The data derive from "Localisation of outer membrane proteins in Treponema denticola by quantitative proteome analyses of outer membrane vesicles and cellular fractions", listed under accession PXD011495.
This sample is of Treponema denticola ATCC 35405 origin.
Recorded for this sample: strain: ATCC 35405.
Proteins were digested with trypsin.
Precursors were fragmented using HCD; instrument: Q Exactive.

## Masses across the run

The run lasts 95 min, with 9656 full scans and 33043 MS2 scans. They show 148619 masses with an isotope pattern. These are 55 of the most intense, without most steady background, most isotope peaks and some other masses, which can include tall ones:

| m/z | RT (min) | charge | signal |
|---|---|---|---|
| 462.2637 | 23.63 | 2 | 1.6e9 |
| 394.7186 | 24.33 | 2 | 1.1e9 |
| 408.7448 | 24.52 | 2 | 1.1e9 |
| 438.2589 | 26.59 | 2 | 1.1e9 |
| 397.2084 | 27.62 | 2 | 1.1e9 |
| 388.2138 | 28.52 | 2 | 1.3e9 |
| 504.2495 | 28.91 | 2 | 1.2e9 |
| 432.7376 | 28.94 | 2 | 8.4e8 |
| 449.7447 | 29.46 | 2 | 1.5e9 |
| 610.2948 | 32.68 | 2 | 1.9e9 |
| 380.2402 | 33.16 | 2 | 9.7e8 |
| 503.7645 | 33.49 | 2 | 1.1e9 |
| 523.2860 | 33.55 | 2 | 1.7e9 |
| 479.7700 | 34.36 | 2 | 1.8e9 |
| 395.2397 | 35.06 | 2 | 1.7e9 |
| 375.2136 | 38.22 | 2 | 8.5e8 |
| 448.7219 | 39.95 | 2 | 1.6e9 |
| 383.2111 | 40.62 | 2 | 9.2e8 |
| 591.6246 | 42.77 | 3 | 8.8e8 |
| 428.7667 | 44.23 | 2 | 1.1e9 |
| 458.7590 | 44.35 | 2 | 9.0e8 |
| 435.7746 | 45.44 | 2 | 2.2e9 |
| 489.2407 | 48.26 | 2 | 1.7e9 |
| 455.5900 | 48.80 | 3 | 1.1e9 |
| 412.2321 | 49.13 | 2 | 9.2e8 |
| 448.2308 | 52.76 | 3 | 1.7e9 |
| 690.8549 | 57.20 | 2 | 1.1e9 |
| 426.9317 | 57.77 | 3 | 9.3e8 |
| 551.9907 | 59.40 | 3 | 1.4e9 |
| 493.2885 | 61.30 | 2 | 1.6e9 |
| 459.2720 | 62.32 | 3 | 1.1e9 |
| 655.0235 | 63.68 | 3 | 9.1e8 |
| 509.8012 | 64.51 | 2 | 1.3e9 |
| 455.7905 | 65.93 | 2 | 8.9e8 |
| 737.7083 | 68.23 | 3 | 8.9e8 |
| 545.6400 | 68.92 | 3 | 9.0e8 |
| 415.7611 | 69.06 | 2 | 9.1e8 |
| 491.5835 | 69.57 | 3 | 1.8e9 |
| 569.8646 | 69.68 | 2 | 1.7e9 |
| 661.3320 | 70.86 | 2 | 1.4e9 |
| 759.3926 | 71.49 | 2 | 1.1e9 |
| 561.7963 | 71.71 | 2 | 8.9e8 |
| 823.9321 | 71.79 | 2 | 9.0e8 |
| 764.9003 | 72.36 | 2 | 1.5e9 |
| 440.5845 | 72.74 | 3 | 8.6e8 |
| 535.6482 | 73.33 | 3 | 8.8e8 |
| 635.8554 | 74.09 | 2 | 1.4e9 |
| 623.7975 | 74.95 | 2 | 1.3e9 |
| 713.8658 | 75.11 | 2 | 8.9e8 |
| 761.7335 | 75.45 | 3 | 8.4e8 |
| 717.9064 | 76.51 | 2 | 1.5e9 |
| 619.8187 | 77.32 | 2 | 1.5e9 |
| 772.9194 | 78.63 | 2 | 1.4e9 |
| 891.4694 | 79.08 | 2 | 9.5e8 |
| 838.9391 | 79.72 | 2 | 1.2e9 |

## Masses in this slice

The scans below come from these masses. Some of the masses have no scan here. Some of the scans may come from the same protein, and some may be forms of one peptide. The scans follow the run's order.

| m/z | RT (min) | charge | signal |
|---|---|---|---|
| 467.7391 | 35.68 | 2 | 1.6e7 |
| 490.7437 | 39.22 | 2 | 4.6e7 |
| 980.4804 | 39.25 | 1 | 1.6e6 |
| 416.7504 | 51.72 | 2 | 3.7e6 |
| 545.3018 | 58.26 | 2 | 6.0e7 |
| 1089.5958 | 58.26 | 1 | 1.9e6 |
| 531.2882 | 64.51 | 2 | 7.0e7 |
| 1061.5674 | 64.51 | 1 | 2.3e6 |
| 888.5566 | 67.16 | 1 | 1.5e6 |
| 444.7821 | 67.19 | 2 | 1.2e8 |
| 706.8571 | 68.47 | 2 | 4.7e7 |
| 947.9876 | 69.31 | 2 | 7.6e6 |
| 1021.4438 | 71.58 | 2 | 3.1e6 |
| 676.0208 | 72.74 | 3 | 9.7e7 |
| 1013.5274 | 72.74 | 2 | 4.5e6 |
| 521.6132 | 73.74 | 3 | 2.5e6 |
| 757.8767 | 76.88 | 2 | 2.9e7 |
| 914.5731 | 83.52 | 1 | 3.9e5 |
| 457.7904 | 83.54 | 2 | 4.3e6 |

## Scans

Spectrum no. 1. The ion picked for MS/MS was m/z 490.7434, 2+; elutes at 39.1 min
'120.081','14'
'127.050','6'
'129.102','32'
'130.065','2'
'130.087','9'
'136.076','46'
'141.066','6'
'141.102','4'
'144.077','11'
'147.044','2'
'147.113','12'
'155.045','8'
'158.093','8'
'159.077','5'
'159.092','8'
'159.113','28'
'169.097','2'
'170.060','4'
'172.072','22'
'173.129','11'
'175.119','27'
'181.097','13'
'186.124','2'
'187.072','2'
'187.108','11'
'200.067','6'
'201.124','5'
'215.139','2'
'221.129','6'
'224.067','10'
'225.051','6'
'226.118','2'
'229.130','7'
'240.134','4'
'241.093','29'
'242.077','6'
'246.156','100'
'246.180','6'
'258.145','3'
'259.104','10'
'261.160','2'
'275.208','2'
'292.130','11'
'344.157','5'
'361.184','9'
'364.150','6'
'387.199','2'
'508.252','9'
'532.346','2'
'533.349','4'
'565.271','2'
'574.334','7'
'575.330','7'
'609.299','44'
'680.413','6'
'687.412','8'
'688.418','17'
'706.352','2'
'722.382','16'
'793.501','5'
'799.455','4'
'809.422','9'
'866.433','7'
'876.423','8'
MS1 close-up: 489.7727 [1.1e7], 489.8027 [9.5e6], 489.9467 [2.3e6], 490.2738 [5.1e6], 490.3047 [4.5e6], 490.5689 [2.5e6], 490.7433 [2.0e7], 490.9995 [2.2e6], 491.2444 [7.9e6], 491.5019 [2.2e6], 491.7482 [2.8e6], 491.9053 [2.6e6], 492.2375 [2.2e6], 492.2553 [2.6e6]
Peak labels: {"y1": 175.119, "y2": 246.156, "y3": 361.184, "y4": 508.252, "y5": 609.299, "y6": 722.382, "y7": 809.422, "y8": 866.433, "b2": 172.072, "b3": 259.104, "y1-NH3": 158.093, "y2-NH3": 229.130, "y3-NH3": 344.157, "b2-NH3": 155.045, "b3-H2O": 241.093, "b3-NH3": 242.077, "a2": 144.077, "internal DA-CO": 159.077, "internal SI-CO": 173.129, "internal DA": 187.072, "internal SI": 201.124, "internal IT": 215.139, "internal GSI-H2O": 240.134, "internal GSI": 258.145, "internal TFD": 364.150, "imm F": 120.081}
Interpretation: NGSITFDAR
Estimated confidence: 99%
From: Lipoprotein (TDE_2188, Q73KM9)

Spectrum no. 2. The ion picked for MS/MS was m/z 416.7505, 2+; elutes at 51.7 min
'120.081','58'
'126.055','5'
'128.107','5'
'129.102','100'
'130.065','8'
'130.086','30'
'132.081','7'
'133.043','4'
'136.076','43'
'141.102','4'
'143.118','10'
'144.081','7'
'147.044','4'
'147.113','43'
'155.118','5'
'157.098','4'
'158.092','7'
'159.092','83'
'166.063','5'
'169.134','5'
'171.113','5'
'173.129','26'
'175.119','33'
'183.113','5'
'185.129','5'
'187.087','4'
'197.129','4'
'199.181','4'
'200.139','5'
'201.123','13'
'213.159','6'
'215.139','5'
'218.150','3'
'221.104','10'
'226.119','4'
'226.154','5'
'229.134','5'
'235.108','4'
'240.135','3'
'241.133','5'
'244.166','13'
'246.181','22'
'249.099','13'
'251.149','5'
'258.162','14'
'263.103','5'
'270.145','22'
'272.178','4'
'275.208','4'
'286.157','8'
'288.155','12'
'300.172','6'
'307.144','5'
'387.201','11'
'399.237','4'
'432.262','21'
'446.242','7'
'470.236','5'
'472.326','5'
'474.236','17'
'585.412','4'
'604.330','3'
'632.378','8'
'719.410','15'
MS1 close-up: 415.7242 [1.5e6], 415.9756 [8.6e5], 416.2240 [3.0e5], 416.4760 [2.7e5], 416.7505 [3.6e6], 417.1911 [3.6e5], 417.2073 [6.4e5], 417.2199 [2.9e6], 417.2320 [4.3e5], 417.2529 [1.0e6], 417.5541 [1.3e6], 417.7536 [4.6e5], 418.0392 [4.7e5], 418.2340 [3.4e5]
Peak labels: {"y1": 147.113, "y2": 246.181, "y3": 432.262, "y5": 632.378, "y6": 719.410, "b2": 201.123, "b3": 288.155, "y1-H2O": 129.102, "y1-NH3": 130.086, "b2-H2O": 183.113, "b3-H2O": 270.145, "a2": 173.129, "internal SIW": 387.201, "internal IWV": 399.237, "internal SSIW": 474.236, "imm W": 159.092}
Interpretation: ISSIWVK
Estimated confidence: 90%
From: Major outer sheath protein (TDE_2011, Q73L54)

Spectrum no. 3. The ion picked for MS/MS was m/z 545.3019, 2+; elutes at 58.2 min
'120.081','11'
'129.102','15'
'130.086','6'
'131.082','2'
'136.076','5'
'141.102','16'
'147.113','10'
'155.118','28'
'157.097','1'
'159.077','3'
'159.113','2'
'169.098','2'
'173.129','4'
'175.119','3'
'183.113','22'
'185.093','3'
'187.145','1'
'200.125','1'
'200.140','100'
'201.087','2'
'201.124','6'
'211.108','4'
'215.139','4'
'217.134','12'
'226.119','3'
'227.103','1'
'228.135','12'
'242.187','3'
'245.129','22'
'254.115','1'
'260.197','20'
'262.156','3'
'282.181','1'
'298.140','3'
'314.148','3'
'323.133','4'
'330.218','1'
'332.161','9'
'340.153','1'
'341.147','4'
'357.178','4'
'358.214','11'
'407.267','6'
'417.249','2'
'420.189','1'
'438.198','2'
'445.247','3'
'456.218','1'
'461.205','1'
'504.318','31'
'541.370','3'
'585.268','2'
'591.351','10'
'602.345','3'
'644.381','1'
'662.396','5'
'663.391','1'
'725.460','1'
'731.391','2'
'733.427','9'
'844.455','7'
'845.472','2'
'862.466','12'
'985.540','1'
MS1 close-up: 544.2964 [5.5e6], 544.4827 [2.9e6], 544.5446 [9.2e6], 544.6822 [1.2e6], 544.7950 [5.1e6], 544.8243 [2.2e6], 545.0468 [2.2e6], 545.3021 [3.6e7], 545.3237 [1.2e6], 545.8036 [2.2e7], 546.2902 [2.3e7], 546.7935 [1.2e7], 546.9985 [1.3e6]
Peak labels: {"y1": 147.113, "y2": 260.197, "y3": 407.267, "y4": 504.318, "y5": 591.351, "y6": 662.396, "y7": 733.427, "y8": 862.466, "b2": 228.135, "b3": 357.178, "y1-H2O": 129.102, "y1-NH3": 130.086, "y2-H2O": 242.187, "y6-H2O": 644.381, "y7-H2O^2": 358.214, "y8-H2O": 844.455, "b2-NH3": 211.108, "b3-NH3": 340.153, "a2": 200.140, "internal AS-CO": 131.082, "internal SP-CO": 157.097, "internal AS": 159.077, "internal SP": 185.093, "internal EA": 201.087, "internal PF-CO": 217.134, "internal PF": 245.129, "internal SPF-H2O": 314.148, "internal SPF": 332.161, "internal SPFL": 445.247, "imm F": 120.081}
Interpretation: NIEAASPFLK
Estimated confidence: 99%
From: Lipoprotein (TDE_2188, Q73KM9)

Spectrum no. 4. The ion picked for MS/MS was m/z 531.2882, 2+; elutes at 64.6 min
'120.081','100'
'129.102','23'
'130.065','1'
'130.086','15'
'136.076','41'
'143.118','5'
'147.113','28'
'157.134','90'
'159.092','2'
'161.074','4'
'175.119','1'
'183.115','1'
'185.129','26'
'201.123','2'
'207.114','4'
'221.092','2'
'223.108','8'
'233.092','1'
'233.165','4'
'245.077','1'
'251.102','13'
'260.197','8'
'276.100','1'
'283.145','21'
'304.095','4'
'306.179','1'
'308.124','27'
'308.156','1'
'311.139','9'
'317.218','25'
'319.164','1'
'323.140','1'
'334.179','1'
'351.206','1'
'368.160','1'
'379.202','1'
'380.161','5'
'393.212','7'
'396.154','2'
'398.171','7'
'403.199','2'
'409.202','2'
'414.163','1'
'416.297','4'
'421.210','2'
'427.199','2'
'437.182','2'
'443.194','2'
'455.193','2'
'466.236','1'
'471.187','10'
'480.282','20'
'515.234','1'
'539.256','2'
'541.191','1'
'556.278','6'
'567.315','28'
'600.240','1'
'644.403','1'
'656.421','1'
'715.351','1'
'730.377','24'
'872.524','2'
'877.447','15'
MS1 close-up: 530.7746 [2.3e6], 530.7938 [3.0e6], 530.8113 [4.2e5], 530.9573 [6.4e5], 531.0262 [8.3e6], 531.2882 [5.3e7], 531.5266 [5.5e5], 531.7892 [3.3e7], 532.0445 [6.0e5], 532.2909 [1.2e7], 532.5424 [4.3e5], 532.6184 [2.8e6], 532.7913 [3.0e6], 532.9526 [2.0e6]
Peak labels: {"y1": 147.113, "y2": 260.197, "y3": 317.218, "y4": 480.282, "y5": 567.315, "y6": 730.377, "y7": 877.447, "b2": 185.129, "y1-H2O": 129.102, "y1-NH3": 130.086, "a2": 157.134, "internal YG": 221.092, "internal YS-CO": 223.108, "internal YS-H2O": 233.092, "internal YS": 251.102, "internal FY-CO": 283.145, "internal SYG": 308.124, "internal FY": 311.139, "internal YGI": 334.179, "internal FYS-H2O": 380.161, "internal FYS": 398.171, "internal SYGI": 421.210, "internal YSYG": 471.187, "imm F": 120.081, "imm Y": 136.076}
Interpretation: ALFYSYGIK
Estimated confidence: 99%
From: Lipoprotein (TDE_2188, Q73KM9)

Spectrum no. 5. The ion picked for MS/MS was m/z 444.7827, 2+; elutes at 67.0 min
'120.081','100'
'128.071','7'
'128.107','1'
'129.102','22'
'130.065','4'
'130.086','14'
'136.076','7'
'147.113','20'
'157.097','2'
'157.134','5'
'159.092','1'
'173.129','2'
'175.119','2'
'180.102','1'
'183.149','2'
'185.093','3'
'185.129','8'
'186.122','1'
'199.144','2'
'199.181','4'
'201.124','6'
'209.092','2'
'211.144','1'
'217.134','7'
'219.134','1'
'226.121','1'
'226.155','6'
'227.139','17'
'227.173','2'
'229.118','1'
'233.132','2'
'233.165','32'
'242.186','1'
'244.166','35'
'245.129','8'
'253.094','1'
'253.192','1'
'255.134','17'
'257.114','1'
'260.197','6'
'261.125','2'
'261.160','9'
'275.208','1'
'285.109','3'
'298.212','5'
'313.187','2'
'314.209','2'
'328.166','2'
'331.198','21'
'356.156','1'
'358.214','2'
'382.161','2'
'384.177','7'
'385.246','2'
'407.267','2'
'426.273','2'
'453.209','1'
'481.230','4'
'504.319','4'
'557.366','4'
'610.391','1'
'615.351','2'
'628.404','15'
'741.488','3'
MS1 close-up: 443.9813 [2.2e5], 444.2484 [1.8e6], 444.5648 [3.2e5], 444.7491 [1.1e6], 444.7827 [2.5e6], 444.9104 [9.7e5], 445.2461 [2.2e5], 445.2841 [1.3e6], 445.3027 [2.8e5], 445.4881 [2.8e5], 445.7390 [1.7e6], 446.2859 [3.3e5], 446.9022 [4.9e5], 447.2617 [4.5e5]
Peak labels: {"y1": 147.113, "y2": 244.166, "y3": 331.198, "y5": 557.366, "y6": 628.404, "y7": 741.488, "b2": 261.160, "y1-H2O": 129.102, "y1-NH3": 130.086, "y2-H2O": 226.155, "y2-NH3": 227.139, "y3-H2O": 313.187, "y4-H2O": 426.273, "y6-H2O": 610.391, "a2": 233.165, "internal SP-CO": 157.097, "internal LA-CO": 157.134, "internal IS-CO": 173.129, "internal SP": 185.093, "internal LA": 185.129, "internal IS": 201.124, "internal LAL": 298.212, "internal LIS": 314.209, "internal ALIS": 385.246, "imm F": 120.081}
Interpretation: FLALISPK
Estimated confidence: 99%
From: Lipoprotein (TDE_2188, Q73KM9)

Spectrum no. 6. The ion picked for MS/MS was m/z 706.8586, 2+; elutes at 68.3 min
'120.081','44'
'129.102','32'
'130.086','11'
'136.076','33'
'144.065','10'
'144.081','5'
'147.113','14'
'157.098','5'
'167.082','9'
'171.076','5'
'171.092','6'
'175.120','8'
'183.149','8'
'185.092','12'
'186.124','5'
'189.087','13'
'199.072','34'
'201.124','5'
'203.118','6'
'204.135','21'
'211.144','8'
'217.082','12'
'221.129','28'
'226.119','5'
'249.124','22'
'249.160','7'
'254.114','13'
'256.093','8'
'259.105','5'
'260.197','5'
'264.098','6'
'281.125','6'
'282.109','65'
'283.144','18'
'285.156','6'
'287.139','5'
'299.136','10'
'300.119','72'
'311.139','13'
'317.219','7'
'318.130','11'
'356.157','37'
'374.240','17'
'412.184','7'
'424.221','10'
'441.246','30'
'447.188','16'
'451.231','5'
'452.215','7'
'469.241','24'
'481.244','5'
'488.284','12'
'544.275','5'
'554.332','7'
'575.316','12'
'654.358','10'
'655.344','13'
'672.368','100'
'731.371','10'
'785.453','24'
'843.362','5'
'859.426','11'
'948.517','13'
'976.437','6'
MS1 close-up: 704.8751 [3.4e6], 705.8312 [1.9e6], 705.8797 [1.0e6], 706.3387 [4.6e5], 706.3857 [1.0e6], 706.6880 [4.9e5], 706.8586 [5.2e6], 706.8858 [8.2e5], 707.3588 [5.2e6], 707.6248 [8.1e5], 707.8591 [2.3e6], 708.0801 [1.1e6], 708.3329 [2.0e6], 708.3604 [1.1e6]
Peak labels: {"y1": 147.113, "y2": 204.135, "y3": 317.219, "y4": 374.240, "y5": 488.284, "y6": 575.316, "y7": 672.368, "y8": 785.453, "y9": 948.517, "b2": 217.082, "b3": 318.130, "y1-H2O": 129.102, "y1-NH3": 130.086, "y2-H2O": 186.124, "y7-H2O": 654.358, "y7-NH3": 655.344, "b2-H2O": 199.072, "b3-H2O": 300.119, "b4-H2O": 447.188, "a2": 189.087, "internal PS-CO": 157.098, "internal PS-H2O": 167.082, "internal LP-CO": 183.149, "internal PS": 185.092, "internal LP": 211.144, "internal TF-CO": 221.129, "internal TF": 249.124, "internal SNG": 259.105, "internal PSN-H2O": 281.125, "internal FY-CO": 283.144, "internal NGI": 285.156, "internal PSN": 299.136, "internal FY": 311.139, "internal PSNG": 356.157, "internal TFY": 412.184, "internal FYL": 424.221, "internal PSNGI": 469.241, "imm F": 120.081, "imm Y": 136.076}
Interpretation: DTTFYLPSNGIGK
Estimated confidence: 99%
From: Lipoprotein (TDE_2188, Q73KM9)

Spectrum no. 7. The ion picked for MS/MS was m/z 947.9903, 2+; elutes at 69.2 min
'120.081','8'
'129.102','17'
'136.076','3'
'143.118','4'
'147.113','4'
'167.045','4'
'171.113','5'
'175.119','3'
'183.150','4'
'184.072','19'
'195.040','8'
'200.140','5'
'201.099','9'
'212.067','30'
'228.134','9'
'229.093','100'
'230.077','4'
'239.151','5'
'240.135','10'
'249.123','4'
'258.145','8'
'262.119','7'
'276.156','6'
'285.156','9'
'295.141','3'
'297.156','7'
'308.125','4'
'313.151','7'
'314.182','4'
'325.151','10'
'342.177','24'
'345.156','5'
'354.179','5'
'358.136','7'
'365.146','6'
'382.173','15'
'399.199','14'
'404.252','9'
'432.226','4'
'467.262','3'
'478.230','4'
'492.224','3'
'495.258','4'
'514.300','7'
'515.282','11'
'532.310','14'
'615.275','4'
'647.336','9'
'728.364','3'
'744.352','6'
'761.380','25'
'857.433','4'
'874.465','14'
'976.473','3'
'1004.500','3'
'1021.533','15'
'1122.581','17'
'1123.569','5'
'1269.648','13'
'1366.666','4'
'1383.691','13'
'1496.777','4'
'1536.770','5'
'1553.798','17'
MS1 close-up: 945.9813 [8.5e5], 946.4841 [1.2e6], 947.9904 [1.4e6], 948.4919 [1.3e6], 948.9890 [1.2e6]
Peak labels: {"y1": 147.113, "y2": 276.156, "y3": 404.252, "y4": 532.310, "y5": 647.336, "y6": 761.380, "y7": 874.465, "y8": 1021.533, "y9": 1122.581, "y10": 1269.648, "y11": 1383.691, "y12": 1496.777, "y13": 1553.798, "b2": 229.093, "b3": 342.177, "b4": 399.199, "y1-H2O": 129.102, "y2-H2O": 258.145, "y4-H2O": 514.300, "y4-NH3": 515.282, "y6-NH3": 744.352, "y7-NH3": 857.433, "y11-NH3": 1366.666, "y13-NH3": 1536.770, "b2-NH3": 212.067, "b3-NH3": 325.151, "b4-NH3": 382.173, "b5-NH3": 495.258, "a2": 201.099, "a3": 314.182, "internal IG-CO": 143.118, "internal IG": 171.113, "internal NI-CO": 200.140, "internal NI": 228.134, "internal ND": 230.077, "internal FT": 249.123, "internal NF": 262.119, "internal NIG": 285.156, "internal NDQ": 358.136, "internal GLNF": 432.226, "imm F": 120.081}
Interpretation: NNIGLNFTFINDQKEK
Estimated confidence: 99%
From: Lipoprotein (TDE_2188, Q73KM9)

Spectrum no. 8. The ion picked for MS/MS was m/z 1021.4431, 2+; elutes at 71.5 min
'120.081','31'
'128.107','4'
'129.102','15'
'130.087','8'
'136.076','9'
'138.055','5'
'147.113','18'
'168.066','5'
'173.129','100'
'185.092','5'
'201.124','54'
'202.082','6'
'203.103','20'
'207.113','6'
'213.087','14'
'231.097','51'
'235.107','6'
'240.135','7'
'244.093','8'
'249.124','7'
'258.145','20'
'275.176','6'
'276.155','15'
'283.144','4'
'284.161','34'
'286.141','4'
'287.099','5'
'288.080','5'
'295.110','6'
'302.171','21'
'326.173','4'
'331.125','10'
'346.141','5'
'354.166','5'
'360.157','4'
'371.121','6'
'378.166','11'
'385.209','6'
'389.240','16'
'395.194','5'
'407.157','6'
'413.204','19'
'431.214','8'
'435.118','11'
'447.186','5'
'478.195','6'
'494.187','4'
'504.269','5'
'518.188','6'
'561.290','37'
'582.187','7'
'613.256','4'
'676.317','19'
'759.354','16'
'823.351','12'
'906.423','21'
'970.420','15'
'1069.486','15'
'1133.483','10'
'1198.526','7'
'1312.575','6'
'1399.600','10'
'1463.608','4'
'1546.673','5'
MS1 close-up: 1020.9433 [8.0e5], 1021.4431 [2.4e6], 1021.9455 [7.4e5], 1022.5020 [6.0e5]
Peak labels: {"y1": 147.113, "y2": 276.155, "y3": 389.240, "y4": 504.269, "y5": 561.290, "y6": 676.317, "y7": 823.351, "y8": 970.420, "y9": 1133.483, "y12": 1463.608, "b2": 201.124, "b3": 302.171, "b4": 431.214, "y1-H2O": 129.102, "y1-NH3": 130.087, "y2-H2O": 258.145, "y7-CH4SO": 759.354, "y8-CH4SO": 906.423, "y9-CH4SO": 1069.486, "y10-CH4SO": 1198.526, "y11-CH4SO": 1312.575, "y12-CH4SO": 1399.600, "y13-CH4SO": 1546.673, "b3-H2O": 284.161, "b4-H2O": 413.204, "a2": 173.129, "internal SN": 202.082, "internal TE-CO": 203.103, "internal FS-CO": 207.113, "internal TE-H2O": 213.087, "internal TE": 231.097, "internal FS": 235.107, "internal NE": 244.093, "internal GDI": 286.141, "internal DGD": 288.080, "internal FM[+15.9949]": 295.110, "internal SNE": 331.125, "internal TEF-H2O": 360.157, "internal TEF": 378.166, "internal NEY": 407.157, "internal M[+15.9949]DGD": 435.118, "internal EFSN": 478.195, "internal SNEY": 494.187, "imm F": 120.081, "imm Y": 136.076}
Interpretation: SITEFSNEYFM[+15.9949]DGDIEK with an M+1 precursor
Estimated confidence: 99%
From: Lipoprotein (TDE_2188, Q73KM9)

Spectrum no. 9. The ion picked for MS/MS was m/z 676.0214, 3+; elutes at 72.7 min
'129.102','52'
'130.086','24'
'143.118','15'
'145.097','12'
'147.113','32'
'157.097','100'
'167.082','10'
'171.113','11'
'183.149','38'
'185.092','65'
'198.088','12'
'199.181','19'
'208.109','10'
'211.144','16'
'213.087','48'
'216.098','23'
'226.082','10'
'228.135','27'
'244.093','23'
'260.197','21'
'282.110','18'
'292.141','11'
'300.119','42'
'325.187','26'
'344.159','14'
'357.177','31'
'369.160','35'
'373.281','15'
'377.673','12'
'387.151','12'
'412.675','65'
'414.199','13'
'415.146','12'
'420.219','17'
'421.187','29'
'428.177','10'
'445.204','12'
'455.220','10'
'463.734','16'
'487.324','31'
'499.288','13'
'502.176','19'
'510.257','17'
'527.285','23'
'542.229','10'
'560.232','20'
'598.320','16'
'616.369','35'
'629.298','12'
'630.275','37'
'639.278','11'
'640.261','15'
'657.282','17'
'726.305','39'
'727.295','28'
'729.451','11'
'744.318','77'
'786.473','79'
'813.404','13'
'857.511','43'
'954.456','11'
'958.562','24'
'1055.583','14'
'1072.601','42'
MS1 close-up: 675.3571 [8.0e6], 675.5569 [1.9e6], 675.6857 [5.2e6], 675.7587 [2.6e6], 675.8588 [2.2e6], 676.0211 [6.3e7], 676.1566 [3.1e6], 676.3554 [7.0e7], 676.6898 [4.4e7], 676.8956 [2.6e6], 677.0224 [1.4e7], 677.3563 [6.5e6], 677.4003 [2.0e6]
Peak labels: {"y1": 147.113, "y2": 260.197, "y3": 373.281, "y4": 487.324, "y5": 616.369, "y6": 729.451, "y7": 786.473, "y8": 857.511, "y9": 958.562, "y10": 1072.601, "b2": 185.092, "b3": 300.119, "b4": 387.151, "b5": 502.176, "b6": 630.275, "b7": 744.318, "b8^2": 421.187, "b9": 954.456, "y1-H2O": 129.102, "y1-NH3": 130.086, "y10-NH3": 1055.583, "b2-H2O": 167.082, "b3-H2O": 282.110, "b7-H2O": 726.305, "b7-NH3": 727.295, "b8-NH3^2": 412.675, "a2": 157.097, "internal GI-CO": 143.118, "internal GI": 171.113, "internal PL-CO": 183.149, "internal NT-H2O": 198.088, "internal PL": 211.144, "internal PD": 213.087, "internal NT": 216.098, "internal EN-H2O": 226.082, "internal LN": 228.135, "internal EN": 244.093, "internal NPL": 325.187, "internal NTAG": 344.159, "internal IEN": 357.177, "internal GIEN": 414.199, "internal PDSD": 415.146, "internal SDKN": 445.204, "internal PDSDKN": 657.282}
Interpretation: SPDSDKNPLNTAGIENLIK
Estimated confidence: 98%
From: Lipoprotein (TDE_2188, Q73KM9)

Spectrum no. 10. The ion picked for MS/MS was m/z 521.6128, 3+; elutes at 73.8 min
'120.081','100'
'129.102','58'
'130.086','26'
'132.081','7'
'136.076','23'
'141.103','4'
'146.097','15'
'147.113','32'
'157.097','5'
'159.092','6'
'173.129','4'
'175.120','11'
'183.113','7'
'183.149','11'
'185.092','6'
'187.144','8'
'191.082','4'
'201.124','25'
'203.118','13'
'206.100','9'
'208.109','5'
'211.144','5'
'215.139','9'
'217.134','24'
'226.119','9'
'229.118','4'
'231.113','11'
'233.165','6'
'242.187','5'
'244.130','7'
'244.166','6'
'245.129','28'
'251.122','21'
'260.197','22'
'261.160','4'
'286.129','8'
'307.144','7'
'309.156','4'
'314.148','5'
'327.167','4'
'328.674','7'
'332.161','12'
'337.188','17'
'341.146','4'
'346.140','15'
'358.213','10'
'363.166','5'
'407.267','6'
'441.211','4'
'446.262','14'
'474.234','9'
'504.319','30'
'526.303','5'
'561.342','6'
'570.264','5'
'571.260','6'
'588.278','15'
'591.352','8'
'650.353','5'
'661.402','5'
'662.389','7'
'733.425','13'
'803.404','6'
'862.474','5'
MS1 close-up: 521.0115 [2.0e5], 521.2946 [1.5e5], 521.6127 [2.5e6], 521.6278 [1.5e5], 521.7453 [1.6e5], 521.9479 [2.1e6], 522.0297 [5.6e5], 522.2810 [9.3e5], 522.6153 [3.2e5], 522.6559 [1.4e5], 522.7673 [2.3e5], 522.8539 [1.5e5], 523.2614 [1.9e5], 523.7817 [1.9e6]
Against scan 3, this peptide measures about 473.23 Da heavier. The peaks in common include that scan's y1, y2, y3, y4, y5, y6, y7 and y8.
Peak labels: {"y1": 147.113, "y2": 260.197, "y3": 407.267, "y4": 504.319, "y5": 591.352, "y6": 662.389, "y7": 733.425, "y8": 862.474, "b2": 231.113, "b3": 346.140, "b4": 474.234, "b5": 588.278, "y1-H2O": 129.102, "y1-NH3": 130.086, "y2-H2O": 242.187, "y7-H2O^2": 358.213, "b5-H2O": 570.264, "b5-NH3^2": 286.129, "a1": 146.097, "a2": 203.118, "internal SP-CO": 157.097, "internal SP": 185.092, "internal PF-CO": 217.134, "internal FL-CO": 233.165, "internal DK": 244.130, "internal PF": 245.129, "internal FL": 261.160, "internal SPF-H2O": 314.148, "internal AASP": 327.167, "internal SPF": 332.161, "imm F": 120.081}
Interpretation: [+26.0157]-FGDKNIEAASPFLK
Estimated confidence: 90%
From: Lipoprotein (TDE_2188, Q73KM9)

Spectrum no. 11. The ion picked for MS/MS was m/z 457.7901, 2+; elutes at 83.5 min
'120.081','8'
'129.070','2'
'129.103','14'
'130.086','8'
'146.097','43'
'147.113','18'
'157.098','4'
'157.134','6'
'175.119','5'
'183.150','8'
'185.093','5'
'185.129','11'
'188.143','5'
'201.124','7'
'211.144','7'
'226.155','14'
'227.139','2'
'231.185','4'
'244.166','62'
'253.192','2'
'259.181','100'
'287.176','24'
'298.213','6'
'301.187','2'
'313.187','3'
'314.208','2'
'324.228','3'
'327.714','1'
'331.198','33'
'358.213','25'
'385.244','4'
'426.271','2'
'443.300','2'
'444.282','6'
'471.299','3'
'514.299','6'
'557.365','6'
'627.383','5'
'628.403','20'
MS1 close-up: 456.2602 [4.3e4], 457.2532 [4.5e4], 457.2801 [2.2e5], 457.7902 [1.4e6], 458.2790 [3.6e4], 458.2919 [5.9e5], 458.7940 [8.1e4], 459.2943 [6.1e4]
Compared with scan 5, this peptide measures about 26.01 Da heavier. Recurring here: that scan's y1, y2, y3, y5 and y6. Moved by the same mass: scan 5's b2 to 287.176.
Peak labels: {"y1": 147.113, "y2": 244.166, "y3": 331.198, "y4": 444.282, "y5": 557.365, "y6": 628.403, "b2": 287.176, "b3": 358.213, "b4": 471.299, "y1-H2O": 129.103, "y1-NH3": 130.086, "y2-H2O": 226.155, "y2-NH3": 227.139, "y3-H2O": 313.187, "y4-H2O": 426.271, "a1": 146.097, "a2": 259.181, "a4": 443.300, "internal SP-CO": 157.098, "internal LA-CO": 157.134, "internal SP": 185.093, "internal LA": 185.129, "internal IS": 201.124, "internal LAL": 298.213, "internal LIS": 314.208, "internal ALIS": 385.244, "imm F": 120.081}
Interpretation: [+26.0157]-FLALISPK
Estimated confidence: 90%
From: Lipoprotein (TDE_2188, Q73KM9)

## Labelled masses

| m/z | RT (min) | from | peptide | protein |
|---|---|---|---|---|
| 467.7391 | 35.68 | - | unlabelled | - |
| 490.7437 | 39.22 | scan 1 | NGSITFDAR | Lipoprotein (Q73KM9) |
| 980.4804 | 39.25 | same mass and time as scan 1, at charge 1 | NGSITFDAR | Lipoprotein (Q73KM9) |
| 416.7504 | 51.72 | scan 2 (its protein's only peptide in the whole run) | ISSIWVK | Major outer sheath protein (Q73L54) (rests on one peptide) |
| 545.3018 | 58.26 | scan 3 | NIEAASPFLK | Lipoprotein (Q73KM9) |
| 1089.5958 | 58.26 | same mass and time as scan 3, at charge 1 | NIEAASPFLK | Lipoprotein (Q73KM9) |
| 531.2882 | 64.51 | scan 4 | ALFYSYGIK | Lipoprotein (Q73KM9) |
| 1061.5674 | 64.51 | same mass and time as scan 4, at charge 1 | ALFYSYGIK | Lipoprotein (Q73KM9) |
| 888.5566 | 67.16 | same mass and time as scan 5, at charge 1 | FLALISPK | Lipoprotein (Q73KM9) |
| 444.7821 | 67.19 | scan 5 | FLALISPK | Lipoprotein (Q73KM9) |
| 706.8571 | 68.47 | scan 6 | DTTFYLPSNGIGK | Lipoprotein (Q73KM9) |
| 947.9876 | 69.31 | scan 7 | NNIGLNFTFINDQKEK | Lipoprotein (Q73KM9) |
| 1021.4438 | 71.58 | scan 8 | SITEFSNEYFM[+15.9949]DGDIEK with an M+1 precursor | Lipoprotein (Q73KM9) |
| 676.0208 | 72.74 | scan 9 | SPDSDKNPLNTAGIENLIK | Lipoprotein (Q73KM9) |
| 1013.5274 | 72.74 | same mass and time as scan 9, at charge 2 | SPDSDKNPLNTAGIENLIK | Lipoprotein (Q73KM9) |
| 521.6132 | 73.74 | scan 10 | [+26.0157]-FGDKNIEAASPFLK | Lipoprotein (Q73KM9) |
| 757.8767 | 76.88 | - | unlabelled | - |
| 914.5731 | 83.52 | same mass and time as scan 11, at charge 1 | [+26.0157]-FLALISPK | Lipoprotein (Q73KM9) |
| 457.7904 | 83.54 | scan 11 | [+26.0157]-FLALISPK | Lipoprotein (Q73KM9) |

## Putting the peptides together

- Scans 1, 3, 4, 5, 6, 7, 8, 9, 10 and 11: 9 peptides of Lipoprotein (TDE_2188, Q73KM9). These scans cover residues 45-70, 80-123 and 139-173 of its 515 residues.